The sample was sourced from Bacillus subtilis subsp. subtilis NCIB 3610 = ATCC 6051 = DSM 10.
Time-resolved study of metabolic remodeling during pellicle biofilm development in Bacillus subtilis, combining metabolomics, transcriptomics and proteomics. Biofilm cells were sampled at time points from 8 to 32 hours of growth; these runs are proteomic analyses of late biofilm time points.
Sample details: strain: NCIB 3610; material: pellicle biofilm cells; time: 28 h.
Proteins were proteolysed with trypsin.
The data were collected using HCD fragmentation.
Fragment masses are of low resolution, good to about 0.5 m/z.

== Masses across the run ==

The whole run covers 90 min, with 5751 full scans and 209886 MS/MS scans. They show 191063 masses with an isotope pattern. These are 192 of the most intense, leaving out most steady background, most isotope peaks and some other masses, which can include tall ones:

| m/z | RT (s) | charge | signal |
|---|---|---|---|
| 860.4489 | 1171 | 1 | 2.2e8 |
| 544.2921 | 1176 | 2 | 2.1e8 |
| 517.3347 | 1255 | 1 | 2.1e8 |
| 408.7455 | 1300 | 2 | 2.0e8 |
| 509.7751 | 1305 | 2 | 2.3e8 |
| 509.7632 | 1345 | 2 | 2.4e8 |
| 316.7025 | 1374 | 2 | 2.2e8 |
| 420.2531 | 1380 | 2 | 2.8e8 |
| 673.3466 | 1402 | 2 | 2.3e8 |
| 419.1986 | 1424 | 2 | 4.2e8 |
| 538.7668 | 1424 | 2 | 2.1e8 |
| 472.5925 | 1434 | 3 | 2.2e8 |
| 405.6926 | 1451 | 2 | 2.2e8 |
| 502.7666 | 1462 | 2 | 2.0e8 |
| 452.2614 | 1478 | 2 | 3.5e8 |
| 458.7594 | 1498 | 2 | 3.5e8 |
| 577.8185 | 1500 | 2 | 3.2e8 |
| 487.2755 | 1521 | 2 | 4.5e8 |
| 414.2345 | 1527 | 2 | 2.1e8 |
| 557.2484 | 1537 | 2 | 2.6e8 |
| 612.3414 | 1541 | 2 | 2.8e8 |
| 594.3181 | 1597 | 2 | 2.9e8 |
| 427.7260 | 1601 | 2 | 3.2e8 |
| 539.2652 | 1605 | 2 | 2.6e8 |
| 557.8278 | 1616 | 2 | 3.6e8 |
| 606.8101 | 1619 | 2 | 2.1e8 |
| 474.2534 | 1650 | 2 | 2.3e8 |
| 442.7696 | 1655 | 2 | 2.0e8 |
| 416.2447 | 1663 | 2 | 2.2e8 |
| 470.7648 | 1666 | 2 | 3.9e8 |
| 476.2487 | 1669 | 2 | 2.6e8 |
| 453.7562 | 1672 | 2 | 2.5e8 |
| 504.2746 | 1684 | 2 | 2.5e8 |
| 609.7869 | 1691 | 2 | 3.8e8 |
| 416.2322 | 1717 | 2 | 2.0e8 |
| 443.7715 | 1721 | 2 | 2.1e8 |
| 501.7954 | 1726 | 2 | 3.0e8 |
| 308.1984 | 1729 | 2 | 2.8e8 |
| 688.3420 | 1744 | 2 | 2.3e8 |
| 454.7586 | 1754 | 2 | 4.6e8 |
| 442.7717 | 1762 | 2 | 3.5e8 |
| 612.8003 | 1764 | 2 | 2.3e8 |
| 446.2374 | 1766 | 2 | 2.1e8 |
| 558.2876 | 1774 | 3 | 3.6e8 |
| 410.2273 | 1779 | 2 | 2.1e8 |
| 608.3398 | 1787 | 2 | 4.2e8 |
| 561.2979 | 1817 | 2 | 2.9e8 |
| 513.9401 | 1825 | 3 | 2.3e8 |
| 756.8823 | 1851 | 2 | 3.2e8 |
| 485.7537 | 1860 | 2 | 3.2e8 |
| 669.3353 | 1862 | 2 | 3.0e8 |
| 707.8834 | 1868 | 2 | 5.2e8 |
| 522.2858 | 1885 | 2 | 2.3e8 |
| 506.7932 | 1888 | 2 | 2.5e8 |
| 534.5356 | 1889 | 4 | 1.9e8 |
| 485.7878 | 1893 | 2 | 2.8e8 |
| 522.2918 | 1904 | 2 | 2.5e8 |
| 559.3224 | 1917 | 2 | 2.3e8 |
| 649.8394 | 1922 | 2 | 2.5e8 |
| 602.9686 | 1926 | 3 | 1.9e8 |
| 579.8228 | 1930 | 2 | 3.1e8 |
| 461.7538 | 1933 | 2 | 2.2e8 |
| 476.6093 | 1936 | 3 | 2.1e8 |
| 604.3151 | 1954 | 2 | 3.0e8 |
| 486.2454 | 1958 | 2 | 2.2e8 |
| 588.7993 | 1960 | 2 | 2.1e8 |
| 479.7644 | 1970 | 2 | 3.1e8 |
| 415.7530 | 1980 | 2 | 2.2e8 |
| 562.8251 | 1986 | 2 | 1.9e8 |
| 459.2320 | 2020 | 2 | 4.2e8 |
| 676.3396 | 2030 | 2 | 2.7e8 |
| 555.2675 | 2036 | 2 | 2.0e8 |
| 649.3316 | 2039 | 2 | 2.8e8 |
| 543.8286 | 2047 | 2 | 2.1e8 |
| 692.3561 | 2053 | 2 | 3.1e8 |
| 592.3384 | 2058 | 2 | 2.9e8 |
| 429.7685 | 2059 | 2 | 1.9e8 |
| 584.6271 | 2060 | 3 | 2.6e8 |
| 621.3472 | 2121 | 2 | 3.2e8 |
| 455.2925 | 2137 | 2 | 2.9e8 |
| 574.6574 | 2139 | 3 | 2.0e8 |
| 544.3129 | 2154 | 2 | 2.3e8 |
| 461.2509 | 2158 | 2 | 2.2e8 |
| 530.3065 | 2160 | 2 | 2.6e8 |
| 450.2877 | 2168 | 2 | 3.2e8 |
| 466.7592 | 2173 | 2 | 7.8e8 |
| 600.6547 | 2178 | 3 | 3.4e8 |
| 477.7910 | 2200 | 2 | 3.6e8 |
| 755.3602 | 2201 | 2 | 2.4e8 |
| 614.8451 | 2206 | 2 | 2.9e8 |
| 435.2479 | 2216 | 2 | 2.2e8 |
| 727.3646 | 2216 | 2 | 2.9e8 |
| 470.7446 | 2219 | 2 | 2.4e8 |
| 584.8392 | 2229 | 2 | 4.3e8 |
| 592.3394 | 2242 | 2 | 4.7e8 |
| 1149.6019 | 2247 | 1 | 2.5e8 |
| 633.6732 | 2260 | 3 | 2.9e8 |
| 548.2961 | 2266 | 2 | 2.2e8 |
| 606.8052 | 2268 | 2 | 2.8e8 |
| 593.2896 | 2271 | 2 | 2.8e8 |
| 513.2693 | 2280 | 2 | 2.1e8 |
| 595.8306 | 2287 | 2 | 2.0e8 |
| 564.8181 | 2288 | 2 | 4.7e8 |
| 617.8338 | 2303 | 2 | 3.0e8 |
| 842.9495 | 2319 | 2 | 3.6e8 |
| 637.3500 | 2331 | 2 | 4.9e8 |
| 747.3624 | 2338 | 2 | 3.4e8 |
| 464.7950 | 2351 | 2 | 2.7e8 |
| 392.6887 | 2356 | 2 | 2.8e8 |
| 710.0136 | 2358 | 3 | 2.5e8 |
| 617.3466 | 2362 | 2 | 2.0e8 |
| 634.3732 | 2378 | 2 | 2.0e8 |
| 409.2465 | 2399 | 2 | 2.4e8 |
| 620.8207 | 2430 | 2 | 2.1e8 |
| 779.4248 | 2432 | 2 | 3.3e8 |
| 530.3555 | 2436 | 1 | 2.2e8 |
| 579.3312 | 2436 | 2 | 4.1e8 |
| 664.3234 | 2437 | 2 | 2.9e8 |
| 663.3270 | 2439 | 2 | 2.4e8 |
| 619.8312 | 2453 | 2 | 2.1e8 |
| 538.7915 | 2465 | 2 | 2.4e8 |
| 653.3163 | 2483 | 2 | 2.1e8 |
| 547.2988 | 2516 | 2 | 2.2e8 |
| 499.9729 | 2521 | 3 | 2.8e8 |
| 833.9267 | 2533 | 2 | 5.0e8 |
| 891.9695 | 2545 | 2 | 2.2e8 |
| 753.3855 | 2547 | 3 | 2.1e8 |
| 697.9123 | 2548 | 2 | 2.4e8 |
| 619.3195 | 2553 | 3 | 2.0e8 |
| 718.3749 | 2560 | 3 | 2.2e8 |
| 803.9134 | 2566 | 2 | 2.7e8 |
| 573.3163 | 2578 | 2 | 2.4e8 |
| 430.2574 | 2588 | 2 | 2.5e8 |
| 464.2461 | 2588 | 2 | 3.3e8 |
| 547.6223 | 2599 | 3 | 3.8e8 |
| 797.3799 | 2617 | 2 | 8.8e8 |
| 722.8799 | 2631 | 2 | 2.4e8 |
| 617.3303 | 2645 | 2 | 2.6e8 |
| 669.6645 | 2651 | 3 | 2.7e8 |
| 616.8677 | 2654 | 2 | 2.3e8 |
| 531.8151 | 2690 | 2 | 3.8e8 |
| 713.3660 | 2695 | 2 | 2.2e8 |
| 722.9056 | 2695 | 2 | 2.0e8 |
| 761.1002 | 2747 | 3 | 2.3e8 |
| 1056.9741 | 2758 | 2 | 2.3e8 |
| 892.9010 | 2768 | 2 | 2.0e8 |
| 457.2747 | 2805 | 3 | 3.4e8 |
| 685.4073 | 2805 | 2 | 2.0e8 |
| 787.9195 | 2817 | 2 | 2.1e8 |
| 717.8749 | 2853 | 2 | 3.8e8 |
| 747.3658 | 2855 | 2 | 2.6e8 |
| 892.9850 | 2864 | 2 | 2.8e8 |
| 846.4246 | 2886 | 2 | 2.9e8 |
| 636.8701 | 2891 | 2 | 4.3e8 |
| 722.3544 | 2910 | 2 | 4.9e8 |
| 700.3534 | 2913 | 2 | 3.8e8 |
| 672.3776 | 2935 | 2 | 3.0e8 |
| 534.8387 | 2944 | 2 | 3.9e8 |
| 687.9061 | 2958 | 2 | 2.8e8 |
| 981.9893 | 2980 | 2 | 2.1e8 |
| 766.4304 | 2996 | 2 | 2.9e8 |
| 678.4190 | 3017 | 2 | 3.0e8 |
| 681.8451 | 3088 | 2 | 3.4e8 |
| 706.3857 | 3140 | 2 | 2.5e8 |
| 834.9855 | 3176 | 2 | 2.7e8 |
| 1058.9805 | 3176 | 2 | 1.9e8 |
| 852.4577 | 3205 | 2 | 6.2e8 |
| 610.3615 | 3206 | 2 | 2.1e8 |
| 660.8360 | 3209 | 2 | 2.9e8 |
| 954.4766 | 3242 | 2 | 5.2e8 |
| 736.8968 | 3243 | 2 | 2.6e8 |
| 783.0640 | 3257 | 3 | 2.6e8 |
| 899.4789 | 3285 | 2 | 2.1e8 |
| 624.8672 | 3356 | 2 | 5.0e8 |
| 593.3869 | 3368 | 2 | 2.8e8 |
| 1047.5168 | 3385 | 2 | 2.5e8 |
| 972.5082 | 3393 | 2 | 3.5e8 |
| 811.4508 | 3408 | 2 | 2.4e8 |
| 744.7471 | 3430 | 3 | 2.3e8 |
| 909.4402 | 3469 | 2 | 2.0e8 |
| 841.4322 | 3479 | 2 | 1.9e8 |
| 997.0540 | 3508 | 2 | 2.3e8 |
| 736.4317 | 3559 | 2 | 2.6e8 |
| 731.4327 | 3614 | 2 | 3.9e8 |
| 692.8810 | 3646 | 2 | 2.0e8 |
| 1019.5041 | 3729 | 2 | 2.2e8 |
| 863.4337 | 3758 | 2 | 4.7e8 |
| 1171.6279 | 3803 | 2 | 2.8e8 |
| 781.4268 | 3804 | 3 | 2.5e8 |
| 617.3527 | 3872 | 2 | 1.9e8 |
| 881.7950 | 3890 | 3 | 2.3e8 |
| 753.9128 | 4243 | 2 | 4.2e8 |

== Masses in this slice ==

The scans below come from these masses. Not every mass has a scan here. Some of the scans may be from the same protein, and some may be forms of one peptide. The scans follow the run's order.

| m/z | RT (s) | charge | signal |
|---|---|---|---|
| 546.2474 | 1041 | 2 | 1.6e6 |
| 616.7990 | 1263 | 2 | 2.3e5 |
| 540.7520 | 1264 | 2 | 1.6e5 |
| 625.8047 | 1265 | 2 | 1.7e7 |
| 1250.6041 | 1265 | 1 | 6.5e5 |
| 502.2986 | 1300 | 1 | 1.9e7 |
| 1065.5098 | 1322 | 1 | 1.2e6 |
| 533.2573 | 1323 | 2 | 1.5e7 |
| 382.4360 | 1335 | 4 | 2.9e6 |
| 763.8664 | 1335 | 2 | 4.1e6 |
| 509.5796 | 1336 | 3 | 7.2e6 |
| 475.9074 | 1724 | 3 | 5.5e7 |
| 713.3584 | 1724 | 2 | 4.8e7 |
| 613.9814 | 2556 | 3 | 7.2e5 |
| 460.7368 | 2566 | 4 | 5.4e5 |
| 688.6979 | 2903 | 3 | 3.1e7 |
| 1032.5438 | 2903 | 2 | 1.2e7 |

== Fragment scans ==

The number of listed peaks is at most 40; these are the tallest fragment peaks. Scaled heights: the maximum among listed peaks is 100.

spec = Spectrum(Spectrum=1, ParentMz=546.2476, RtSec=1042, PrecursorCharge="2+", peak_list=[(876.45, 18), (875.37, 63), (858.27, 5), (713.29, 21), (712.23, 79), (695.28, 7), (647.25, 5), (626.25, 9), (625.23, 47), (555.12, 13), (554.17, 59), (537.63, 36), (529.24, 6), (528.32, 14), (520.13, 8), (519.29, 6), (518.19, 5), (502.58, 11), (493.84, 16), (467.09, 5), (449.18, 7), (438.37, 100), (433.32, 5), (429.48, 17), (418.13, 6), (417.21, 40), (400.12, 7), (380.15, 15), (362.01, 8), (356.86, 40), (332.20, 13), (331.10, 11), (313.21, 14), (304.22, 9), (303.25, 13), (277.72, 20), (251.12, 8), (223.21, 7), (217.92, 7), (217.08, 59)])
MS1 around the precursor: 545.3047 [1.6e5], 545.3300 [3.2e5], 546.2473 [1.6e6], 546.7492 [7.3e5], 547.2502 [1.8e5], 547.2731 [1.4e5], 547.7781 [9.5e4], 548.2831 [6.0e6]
Best candidate: SEYSAHNQR, probability 0.99
Ions assigned: [(217.08, "b2"), (277.72, "y4^2"), (303.25, "y2"), (313.21, "y5^2"), (356.86, "y6^2"), (362.01, "b3-H2O"), (380.15, "b3"), (400.12, "y3-NH3"), (417.21, "y3"), (418.13, "y3 iso1"), (438.37, "y7^2"), (449.18, "b4-H2O"), (467.09, "b4"), (493.84, "y8-H2O^2"), (502.58, "y8^2"), (520.13, "b5-H2O"), (537.63, "p-H2O^2"), (554.17, "y4"), (555.12, "y4 iso1"), (625.23, "y5"), (626.25, "y5 iso1"), (647.25, "a6"), (695.28, "y6-NH3"), (712.23, "y6"), (713.29, "y6 iso1"), (858.27, "y7-NH3"), (875.37, "y7"), (876.45, "y7 iso1")]

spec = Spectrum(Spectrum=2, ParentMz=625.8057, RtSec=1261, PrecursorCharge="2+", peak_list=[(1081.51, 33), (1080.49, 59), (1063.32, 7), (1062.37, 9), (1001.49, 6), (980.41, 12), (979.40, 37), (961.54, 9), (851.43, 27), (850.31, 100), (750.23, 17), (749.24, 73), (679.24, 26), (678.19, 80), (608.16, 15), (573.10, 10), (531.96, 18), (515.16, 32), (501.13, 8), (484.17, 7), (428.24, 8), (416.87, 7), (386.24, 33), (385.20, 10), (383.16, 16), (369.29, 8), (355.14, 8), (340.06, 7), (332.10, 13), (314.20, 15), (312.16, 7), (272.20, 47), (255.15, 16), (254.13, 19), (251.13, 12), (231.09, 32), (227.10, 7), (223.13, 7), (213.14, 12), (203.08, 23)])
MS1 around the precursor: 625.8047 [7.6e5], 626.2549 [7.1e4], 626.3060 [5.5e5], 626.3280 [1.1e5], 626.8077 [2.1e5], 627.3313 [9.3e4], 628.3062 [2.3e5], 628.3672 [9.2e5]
Best candidate: AVTETAYENPR, probability 0.99
Ions assigned: [(254.13, "b3-H2O or y2-H2O"), (272.20, "y2 or b3"), (340.06, "y5^2"), (369.29, "y3-NH3"), (383.16, "b4-H2O"), (386.24, "y3"), (416.87, "y7-H2O^2"), (484.17, "b5-H2O"), (515.16, "y4"), (531.96, "y9-H2O^2"), (573.10, "b6"), (678.19, "y5"), (679.24, "y5 iso1"), (749.24, "y6"), (750.23, "y6 iso1"), (850.31, "y7"), (851.43, "y7 iso1"), (961.54, "b9-H2O or y8-H2O"), (979.40, "y8"), (980.41, "y8 iso1"), (1062.37, "y9-H2O"), (1063.32, "y9-H2O iso1"), (1080.49, "y9"), (1081.51, "y9 iso1")]

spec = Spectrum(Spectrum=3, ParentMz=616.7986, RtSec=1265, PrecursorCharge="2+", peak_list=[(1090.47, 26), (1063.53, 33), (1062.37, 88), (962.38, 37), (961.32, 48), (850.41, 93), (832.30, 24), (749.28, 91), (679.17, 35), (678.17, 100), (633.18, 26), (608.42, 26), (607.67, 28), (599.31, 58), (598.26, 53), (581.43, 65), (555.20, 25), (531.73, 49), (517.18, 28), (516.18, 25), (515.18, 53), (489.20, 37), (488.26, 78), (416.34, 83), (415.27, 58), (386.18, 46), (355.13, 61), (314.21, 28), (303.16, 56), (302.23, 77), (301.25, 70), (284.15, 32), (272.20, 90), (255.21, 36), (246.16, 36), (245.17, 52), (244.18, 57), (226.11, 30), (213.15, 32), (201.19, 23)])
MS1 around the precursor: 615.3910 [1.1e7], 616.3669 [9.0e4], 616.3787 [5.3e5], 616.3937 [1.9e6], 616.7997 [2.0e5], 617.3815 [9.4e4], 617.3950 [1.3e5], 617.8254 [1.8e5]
Relative to scan 2, the neutral mass is about 18.01 Da lighter. The peaks in common include that scan's y3, y4, y5, y6 and y7. Shifted by that mass: scan 2's b6 to 555.20, y9 to 1062.37.
Best candidate: AVT(-18.01)ETAYENPR, probability 0.70; alternatively AVTE(-18.01)TAYENPR, probability 0.15; alternatively AVTET(-18.01)AYENPR, probability 0.05
Too few site-determining ions to place the modification firmly.
Ions assigned, taking the likeliest candidate: [(226.11, "a3"), (272.20, "y2"), (355.13, "a4"), (386.18, "y3"), (515.18, "y4"), (531.73, "y9^2"), (555.20, "b6"), (581.43, "y10^2"), (607.67, "p-H2O^2"), (678.17, "y5"), (679.17, "y5 iso1"), (749.28, "y6"), (832.30, "y7-H2O"), (850.41, "y7"), (961.32, "b9"), (962.38, "b9 iso1"), (1062.37, "y9"), (1063.53, "y9 iso1")]

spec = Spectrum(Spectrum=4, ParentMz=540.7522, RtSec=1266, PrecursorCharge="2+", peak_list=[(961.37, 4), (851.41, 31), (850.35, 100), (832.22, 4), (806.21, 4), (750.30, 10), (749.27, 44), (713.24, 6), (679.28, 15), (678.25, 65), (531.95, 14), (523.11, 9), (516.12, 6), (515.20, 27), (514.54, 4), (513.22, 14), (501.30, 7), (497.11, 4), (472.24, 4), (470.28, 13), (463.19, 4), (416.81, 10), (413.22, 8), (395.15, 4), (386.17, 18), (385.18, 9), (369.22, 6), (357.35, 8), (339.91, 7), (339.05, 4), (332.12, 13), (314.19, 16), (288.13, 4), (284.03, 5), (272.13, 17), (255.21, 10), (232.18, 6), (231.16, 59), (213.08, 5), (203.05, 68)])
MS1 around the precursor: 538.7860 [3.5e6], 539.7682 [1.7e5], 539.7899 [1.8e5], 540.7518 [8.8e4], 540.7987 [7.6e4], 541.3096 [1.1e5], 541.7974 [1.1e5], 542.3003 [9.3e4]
Against scan 2, the neutral mass is about 170.11 Da lighter. The two peak together, so the shorter may have broken off the longer in the ion source. Shared peaks include that scan's y3, y4, y5, y6 and y7.
Best candidate: TETAYENPR, probability 0.99
Ions assigned: [(203.05, "a2"), (213.08, "b2-H2O"), (231.16, "b2"), (272.13, "y2"), (314.19, "b3-H2O"), (332.12, "b3"), (369.22, "y3-NH3"), (385.18, "b4-H2O"), (386.17, "y3"), (416.81, "y7-H2O^2"), (497.11, "y4-H2O"), (515.20, "y4"), (516.12, "y4 iso1"), (531.95, "p-H2O^2"), (678.25, "y5"), (679.28, "y5 iso1"), (749.27, "y6"), (750.30, "y6 iso1"), (850.35, "y7"), (851.41, "y7 iso1"), (961.37, "y8-H2O")]

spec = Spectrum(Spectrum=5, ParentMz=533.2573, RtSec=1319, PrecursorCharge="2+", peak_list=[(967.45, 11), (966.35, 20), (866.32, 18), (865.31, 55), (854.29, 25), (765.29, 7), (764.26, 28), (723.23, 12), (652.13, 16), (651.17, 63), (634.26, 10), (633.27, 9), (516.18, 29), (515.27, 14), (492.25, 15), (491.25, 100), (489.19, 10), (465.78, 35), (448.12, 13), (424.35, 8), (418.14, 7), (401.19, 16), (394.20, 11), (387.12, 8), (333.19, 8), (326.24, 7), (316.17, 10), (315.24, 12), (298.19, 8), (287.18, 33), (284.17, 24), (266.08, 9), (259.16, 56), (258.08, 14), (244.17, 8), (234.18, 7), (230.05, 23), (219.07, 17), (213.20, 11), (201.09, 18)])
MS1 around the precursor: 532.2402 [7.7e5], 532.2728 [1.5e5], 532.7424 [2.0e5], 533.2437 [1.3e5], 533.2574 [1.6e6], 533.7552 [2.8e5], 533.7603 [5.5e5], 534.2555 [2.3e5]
Best candidate: VTTLC(+57.02)PC(+57.02)SK, probability 0.99
Ions assigned: [(201.09, "b2"), (234.18, "y2"), (284.17, "b3-H2O"), (326.24, "y5^2"), (387.12, "a4"), (394.20, "y3"), (424.35, "y7-H2O^2"), (491.25, "y4"), (492.25, "y4 iso1"), (633.27, "y5-H2O"), (634.26, "y5-NH3"), (651.17, "y5"), (652.13, "y5 iso1"), (764.26, "y6"), (765.29, "y6 iso1"), (865.31, "y7"), (866.32, "y7 iso1"), (966.35, "y8"), (967.45, "y8 iso1")]

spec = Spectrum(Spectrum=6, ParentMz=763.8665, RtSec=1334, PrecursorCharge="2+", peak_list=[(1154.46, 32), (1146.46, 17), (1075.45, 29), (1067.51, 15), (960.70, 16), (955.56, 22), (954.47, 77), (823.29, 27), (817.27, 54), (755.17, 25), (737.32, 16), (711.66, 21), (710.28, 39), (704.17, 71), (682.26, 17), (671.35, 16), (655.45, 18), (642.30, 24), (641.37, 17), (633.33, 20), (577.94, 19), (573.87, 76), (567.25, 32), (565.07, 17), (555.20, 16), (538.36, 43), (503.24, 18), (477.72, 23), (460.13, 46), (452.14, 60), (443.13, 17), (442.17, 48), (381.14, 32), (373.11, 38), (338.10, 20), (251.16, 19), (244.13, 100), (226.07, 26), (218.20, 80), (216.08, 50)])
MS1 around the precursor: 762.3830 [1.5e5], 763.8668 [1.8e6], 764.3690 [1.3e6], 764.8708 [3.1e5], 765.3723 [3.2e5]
Best candidate: NEESIHLHDAYAK, probability 0.99
Ions assigned: [(216.08, "a2"), (218.20, "y2"), (226.07, "b2-H2O"), (244.13, "b2"), (373.11, "b3"), (381.14, "y3"), (442.17, "b4-H2O"), (452.14, "y4"), (460.13, "b4"), (477.72, "y8^2"), (538.36, "b9^2"), (555.20, "b5-H2O"), (567.25, "y5"), (573.87, "b10^2"), (577.94, "y10^2"), (633.33, "y11-H2O^2"), (642.30, "y11^2"), (655.45, "b11^2"), (704.17, "y6"), (710.28, "b6"), (755.17, "p-H2O^2"), (817.27, "y7"), (823.29, "b7"), (954.47, "y8"), (955.56, "y8 iso1"), (1067.51, "y9"), (1075.45, "b9"), (1146.46, "b10"), (1154.46, "y10")]

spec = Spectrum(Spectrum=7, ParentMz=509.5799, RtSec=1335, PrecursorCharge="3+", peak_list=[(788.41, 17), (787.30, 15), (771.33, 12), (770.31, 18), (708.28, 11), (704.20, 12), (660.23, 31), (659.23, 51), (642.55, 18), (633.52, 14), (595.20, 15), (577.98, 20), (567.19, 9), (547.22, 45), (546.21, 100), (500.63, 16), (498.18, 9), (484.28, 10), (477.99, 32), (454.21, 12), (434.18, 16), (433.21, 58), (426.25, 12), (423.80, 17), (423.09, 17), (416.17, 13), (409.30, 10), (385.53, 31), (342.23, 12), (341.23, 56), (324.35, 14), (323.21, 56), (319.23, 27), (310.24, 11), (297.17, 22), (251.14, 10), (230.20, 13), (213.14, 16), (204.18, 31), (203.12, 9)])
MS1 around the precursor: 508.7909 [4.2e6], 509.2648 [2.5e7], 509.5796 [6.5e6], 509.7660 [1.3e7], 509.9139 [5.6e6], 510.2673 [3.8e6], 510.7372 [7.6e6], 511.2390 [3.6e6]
The same neutral mass as scan 6, in a different charge state and at about the same time. Shared peaks include scan 6's y5, y6, y8^2, y10^2 and y11^2.
Best candidate: NEESIHLHDAYAK, probability 0.90
Ions assigned: [(385.53, "y10^3"), (409.30, "y7^2"), (477.99, "y8^2"), (567.19, "y5"), (577.98, "y10^2"), (642.55, "y11^2"), (704.20, "y6")]

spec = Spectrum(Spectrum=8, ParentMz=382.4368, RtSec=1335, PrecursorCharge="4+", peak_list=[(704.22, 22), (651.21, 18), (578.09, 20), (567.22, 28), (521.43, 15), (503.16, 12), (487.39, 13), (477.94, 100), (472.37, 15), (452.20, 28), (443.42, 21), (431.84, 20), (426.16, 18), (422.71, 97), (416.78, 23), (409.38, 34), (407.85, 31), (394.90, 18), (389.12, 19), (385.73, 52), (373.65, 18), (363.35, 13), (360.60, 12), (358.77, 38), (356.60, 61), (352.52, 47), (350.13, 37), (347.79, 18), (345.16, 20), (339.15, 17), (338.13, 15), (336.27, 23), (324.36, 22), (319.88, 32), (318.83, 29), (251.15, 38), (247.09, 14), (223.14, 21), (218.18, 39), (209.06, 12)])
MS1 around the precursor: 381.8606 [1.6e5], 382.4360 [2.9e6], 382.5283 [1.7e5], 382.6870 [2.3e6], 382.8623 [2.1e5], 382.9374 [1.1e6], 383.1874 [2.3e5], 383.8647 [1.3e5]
Same neutral mass as scan 7, in a different charge state and at about the same time. Shared peaks include that scan's y5, y6, y7^2, y8^2, y10^2 and y10^3.
Best candidate: NEESIHLHDAYAK, probability 0.99
Ions assigned: [(218.18, "y2"), (345.16, "a3"), (352.52, "y6^2"), (356.60, "y9^3"), (385.73, "y10^3"), (409.38, "y7^2"), (452.20, "y4"), (477.94, "y8^2"), (567.22, "y5"), (578.09, "y10^2"), (704.22, "y6")]

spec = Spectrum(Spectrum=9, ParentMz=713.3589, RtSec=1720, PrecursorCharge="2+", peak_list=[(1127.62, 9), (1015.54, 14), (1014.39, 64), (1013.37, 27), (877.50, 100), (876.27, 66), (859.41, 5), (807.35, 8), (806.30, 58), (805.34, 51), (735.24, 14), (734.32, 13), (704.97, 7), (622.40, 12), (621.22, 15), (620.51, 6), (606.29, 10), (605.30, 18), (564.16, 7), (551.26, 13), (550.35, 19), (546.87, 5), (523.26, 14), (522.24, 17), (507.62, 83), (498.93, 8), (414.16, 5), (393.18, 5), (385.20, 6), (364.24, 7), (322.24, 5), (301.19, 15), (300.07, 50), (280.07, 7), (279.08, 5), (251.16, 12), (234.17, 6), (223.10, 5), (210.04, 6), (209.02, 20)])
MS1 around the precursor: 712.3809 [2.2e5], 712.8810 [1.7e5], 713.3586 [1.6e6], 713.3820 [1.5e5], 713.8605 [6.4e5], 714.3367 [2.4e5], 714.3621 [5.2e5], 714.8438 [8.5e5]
Best candidate: ADLLHAAESNASAR, probability 0.99
Ions assigned: [(300.07, "b3"), (385.20, "a4"), (507.62, "y10^2"), (522.24, "a5"), (550.35, "b5"), (605.30, "y6"), (620.51, "y12^2"), (621.22, "b6"), (734.32, "y7"), (805.34, "y8"), (859.41, "y9-NH3"), (876.27, "y9"), (1013.37, "y10")]

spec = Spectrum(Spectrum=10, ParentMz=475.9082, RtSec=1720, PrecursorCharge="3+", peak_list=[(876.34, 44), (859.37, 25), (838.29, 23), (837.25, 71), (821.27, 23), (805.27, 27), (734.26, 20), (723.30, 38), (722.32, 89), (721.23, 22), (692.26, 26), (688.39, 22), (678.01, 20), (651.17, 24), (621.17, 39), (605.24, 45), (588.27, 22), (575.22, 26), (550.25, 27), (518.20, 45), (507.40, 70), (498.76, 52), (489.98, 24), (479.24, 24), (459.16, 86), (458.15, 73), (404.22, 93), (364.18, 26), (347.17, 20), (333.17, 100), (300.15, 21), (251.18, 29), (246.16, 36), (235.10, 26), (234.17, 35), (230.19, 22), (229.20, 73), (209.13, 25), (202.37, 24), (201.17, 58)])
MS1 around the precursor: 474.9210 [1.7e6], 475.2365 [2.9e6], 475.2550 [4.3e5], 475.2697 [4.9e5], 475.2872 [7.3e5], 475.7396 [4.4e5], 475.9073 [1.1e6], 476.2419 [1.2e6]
The same neutral mass as scan 9, at another charge and at about the same time. The peaks in common include scan 9's b3, b5, b6, y6, y7, y8, y9 and y10^2.
Best candidate: ADLLHAAESNASAR, probability 0.99
Ions assigned: [(246.16, "y2"), (300.15, "b3"), (333.17, "y3"), (347.17, "b7^2"), (404.22, "y4"), (507.40, "y10^2"), (518.20, "y5"), (550.25, "b5"), (588.27, "y6-NH3"), (605.24, "y6"), (621.17, "b6"), (678.01, "y13^2"), (692.26, "b7"), (734.26, "y7"), (805.27, "y8"), (821.27, "b8"), (859.37, "y9-NH3"), (876.34, "y9")]

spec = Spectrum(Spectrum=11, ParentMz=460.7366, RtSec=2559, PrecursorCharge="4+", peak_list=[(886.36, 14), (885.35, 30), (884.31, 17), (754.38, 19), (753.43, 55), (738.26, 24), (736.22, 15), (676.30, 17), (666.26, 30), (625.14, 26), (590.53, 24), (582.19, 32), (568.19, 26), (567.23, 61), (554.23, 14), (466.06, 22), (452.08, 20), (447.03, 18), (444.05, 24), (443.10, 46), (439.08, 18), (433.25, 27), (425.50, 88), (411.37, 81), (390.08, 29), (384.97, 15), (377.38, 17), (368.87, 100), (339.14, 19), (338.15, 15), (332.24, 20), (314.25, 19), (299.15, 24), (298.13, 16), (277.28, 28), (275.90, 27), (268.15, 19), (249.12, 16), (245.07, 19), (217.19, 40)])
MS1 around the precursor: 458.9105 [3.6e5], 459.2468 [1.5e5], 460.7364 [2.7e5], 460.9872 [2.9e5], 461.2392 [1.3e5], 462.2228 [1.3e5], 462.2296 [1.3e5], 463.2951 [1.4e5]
Best candidate: AGLMHADIFMSVTYRK, probability 0.90
Ions assigned: [(377.38, "y6^2"), (466.06, "y3"), (567.23, "y4"), (568.19, "y4 iso1"), (590.53, "y15^3"), (666.26, "y5"), (736.22, "y6-NH3"), (753.43, "y6"), (754.38, "y6 iso1"), (884.31, "y7"), (885.35, "y15^2")]

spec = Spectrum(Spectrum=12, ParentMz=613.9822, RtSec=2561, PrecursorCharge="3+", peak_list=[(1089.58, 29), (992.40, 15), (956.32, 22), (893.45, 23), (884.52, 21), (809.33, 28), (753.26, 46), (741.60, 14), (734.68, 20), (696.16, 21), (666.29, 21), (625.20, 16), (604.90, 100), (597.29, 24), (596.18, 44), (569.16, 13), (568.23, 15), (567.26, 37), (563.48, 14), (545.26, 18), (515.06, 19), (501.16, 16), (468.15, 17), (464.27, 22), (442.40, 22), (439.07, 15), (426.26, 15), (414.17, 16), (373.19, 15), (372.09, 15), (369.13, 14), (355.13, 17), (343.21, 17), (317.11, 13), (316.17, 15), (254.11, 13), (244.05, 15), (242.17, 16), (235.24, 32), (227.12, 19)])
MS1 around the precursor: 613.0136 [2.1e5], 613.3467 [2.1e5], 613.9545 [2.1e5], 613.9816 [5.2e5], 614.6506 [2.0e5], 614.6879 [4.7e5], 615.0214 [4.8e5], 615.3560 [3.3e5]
The same neutral mass as scan 11, at another charge and at about the same time. Recurring here: that scan's y4, y5, y6 and y7.
Best candidate: AGLMHADIFMSVTYRK, probability 0.99
Ions assigned: [(242.17, "b3"), (355.13, "b4-H2O"), (567.26, "y4"), (568.23, "y4 iso1"), (666.29, "y5"), (696.16, "b7"), (734.68, "y12^2"), (753.26, "y6"), (809.33, "b8"), (884.52, "y7"), (956.32, "b9")]

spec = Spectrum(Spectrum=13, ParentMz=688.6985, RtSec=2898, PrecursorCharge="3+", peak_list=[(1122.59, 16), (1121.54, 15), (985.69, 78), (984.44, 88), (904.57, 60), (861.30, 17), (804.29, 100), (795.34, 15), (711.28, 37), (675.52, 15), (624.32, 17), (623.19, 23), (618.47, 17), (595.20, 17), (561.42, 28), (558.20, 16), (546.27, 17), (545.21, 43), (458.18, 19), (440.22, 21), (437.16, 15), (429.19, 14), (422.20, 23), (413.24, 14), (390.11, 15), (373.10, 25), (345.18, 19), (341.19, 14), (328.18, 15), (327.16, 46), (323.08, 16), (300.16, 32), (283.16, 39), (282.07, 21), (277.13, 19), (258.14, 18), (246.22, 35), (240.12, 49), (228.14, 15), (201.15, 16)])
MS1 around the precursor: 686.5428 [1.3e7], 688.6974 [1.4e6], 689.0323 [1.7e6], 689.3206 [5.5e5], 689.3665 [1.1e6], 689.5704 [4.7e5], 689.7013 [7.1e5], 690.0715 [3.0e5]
Best candidate: GTVSIWADIHPAASLPSDVK, probability 0.99
Ions assigned: [(228.14, "y2-H2O"), (240.12, "b3-H2O"), (246.22, "y2"), (258.14, "b3"), (327.16, "b4-H2O"), (345.18, "b4"), (373.10, "y7^2"), (440.22, "b5-H2O"), (458.18, "b5"), (545.21, "y5"), (546.27, "y5 iso1"), (561.42, "y11^2"), (675.52, "y13^2"), (711.28, "y14^2"), (795.34, "y15-NH3^2 or y15-H2O^2"), (804.29, "y15^2"), (984.44, "y10"), (1121.54, "y11")]

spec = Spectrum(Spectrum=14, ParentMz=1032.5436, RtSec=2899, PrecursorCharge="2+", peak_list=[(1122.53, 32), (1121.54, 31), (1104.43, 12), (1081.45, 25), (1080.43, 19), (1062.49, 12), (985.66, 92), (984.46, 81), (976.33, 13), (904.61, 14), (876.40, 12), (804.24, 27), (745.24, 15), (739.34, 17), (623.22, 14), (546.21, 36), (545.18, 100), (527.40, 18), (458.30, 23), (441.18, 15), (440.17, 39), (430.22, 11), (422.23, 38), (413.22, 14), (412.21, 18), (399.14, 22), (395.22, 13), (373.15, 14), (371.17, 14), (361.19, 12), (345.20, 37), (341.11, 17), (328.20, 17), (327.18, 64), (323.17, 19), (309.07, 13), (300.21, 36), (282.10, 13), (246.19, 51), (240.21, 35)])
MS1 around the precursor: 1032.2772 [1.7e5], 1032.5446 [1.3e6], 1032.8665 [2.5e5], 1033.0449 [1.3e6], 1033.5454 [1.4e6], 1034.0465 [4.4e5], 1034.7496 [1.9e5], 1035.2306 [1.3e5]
Same neutral mass as scan 13, in a different charge state and at about the same time. The peaks in common include that scan's b4, b5, y2, y5, y10, y11 and y15^2.
Best candidate: GTVSIWADIHPAASLPSDVK, probability 0.90
Ions assigned: [(240.21, "b3-H2O"), (246.19, "y2"), (327.18, "b4-H2O"), (345.20, "b4"), (361.19, "y3"), (430.22, "a5 or y4-H2O"), (440.17, "b5-H2O"), (441.18, "b5-H2O iso1"), (458.30, "b5"), (545.18, "y5"), (546.21, "y5 iso1"), (745.24, "y7"), (804.24, "y15^2"), (984.46, "y10"), (1062.49, "b10-H2O"), (1080.43, "b10"), (1104.43, "y11-NH3"), (1121.54, "y11")]

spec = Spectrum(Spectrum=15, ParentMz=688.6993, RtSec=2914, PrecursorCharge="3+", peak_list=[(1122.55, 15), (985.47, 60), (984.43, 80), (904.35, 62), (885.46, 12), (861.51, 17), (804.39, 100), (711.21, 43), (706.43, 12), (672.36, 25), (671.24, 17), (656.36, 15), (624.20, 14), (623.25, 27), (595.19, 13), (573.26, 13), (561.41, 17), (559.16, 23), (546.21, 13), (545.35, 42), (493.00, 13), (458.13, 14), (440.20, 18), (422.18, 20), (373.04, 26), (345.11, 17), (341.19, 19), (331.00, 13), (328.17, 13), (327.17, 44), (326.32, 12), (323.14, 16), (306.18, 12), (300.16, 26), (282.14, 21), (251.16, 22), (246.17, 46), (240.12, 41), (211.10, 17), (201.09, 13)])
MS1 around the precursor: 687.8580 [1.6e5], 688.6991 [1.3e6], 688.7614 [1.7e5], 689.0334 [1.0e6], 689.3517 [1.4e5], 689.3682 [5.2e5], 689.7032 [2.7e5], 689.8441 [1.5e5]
The same precursor as scan 13 and at about the same time. Shared peaks include scan 13's b4, b5, y2, y5, y10, y11^2, y14^2 and y15^2.
Best candidate: GTVSIWADIHPAASLPSDVK, probability 0.90
Ions assigned: [(240.12, "b3-H2O"), (246.17, "y2"), (327.17, "b4-H2O"), (345.11, "b4"), (440.20, "b5-H2O"), (458.13, "b5"), (493.00, "y10^2"), (545.35, "y5"), (546.21, "y5 iso1"), (561.41, "y11^2"), (711.21, "y14^2"), (804.39, "y15^2"), (904.35, "y17^2"), (984.43, "y10"), (985.47, "y10 iso1")]

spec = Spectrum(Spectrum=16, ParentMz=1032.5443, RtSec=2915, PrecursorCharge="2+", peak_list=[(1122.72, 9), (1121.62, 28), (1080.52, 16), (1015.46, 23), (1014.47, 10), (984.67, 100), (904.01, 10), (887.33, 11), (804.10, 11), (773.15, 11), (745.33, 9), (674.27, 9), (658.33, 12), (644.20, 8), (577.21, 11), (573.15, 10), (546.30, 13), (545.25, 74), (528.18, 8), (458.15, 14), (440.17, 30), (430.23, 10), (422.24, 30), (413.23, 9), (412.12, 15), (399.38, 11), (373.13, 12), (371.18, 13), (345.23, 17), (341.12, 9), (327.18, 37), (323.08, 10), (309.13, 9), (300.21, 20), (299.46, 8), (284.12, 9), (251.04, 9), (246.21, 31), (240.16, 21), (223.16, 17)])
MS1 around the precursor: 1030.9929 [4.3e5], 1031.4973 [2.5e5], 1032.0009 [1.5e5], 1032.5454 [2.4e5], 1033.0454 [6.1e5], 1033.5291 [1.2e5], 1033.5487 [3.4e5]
Same neutral mass as scan 13, in a different charge state and at about the same time. The peaks in common include that scan's b4, b5, y2, y5, y10, y11 and y15^2.
Best candidate: GTVSIWADIHPAASLPSDVK, probability 0.99
Ions assigned: [(240.16, "b3-H2O"), (246.21, "y2"), (327.18, "b4-H2O"), (345.23, "b4"), (430.23, "a5 or y4-H2O"), (440.17, "b5-H2O"), (458.15, "b5"), (528.18, "y5-NH3"), (545.25, "y5"), (546.30, "y5 iso1"), (644.20, "b6"), (658.33, "y6"), (745.33, "y7"), (804.10, "y15^2"), (887.33, "y9"), (904.01, "y17^2"), (984.67, "y10"), (1080.52, "b10"), (1121.62, "y11"), (1122.72, "y11 iso1")]

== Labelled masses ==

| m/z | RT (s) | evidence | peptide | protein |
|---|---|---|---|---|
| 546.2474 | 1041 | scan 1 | SEYSAHNQR | folE2 |
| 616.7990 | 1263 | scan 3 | AVT(-18.01)ETAYENPR (site uncertain) | folE2 |
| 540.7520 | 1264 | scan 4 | TETAYENPR | folE2 |
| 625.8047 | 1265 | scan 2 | AVTETAYENPR | folE2 |
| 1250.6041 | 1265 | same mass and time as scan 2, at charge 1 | AVTETAYENPR | folE2 |
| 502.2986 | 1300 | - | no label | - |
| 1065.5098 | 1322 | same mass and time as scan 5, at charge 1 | VTTLC(+57.02)PC(+57.02)SK | folE2 |
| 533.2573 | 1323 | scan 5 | VTTLC(+57.02)PC(+57.02)SK | folE2 |
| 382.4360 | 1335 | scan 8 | NEESIHLHDAYAK | folE2 |
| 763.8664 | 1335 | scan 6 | NEESIHLHDAYAK | folE2 |
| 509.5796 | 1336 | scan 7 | NEESIHLHDAYAK | folE2 |
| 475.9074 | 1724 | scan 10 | ADLLHAAESNASAR | folE2 |
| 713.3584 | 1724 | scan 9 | ADLLHAAESNASAR | folE2 |
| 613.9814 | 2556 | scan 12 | AGLMHADIFMSVTYRK | folE2 |
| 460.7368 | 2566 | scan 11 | AGLMHADIFMSVTYRK | folE2 |
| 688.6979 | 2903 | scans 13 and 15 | GTVSIWADIHPAASLPSDVK | folE2 |
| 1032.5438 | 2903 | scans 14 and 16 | GTVSIWADIHPAASLPSDVK | folE2 |

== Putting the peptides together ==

- Scans 1, 2, 3, 4, 5, 6, 7, 8, 9, 10, 11, 12, 13, 14, 15 and 16: 8 peptides of GTP cyclohydrolase FolE2 (folE2, P94398). These scans cover residues 150-165, 179-187, 190-232, 244-254 and 282-294 of its 304 residues.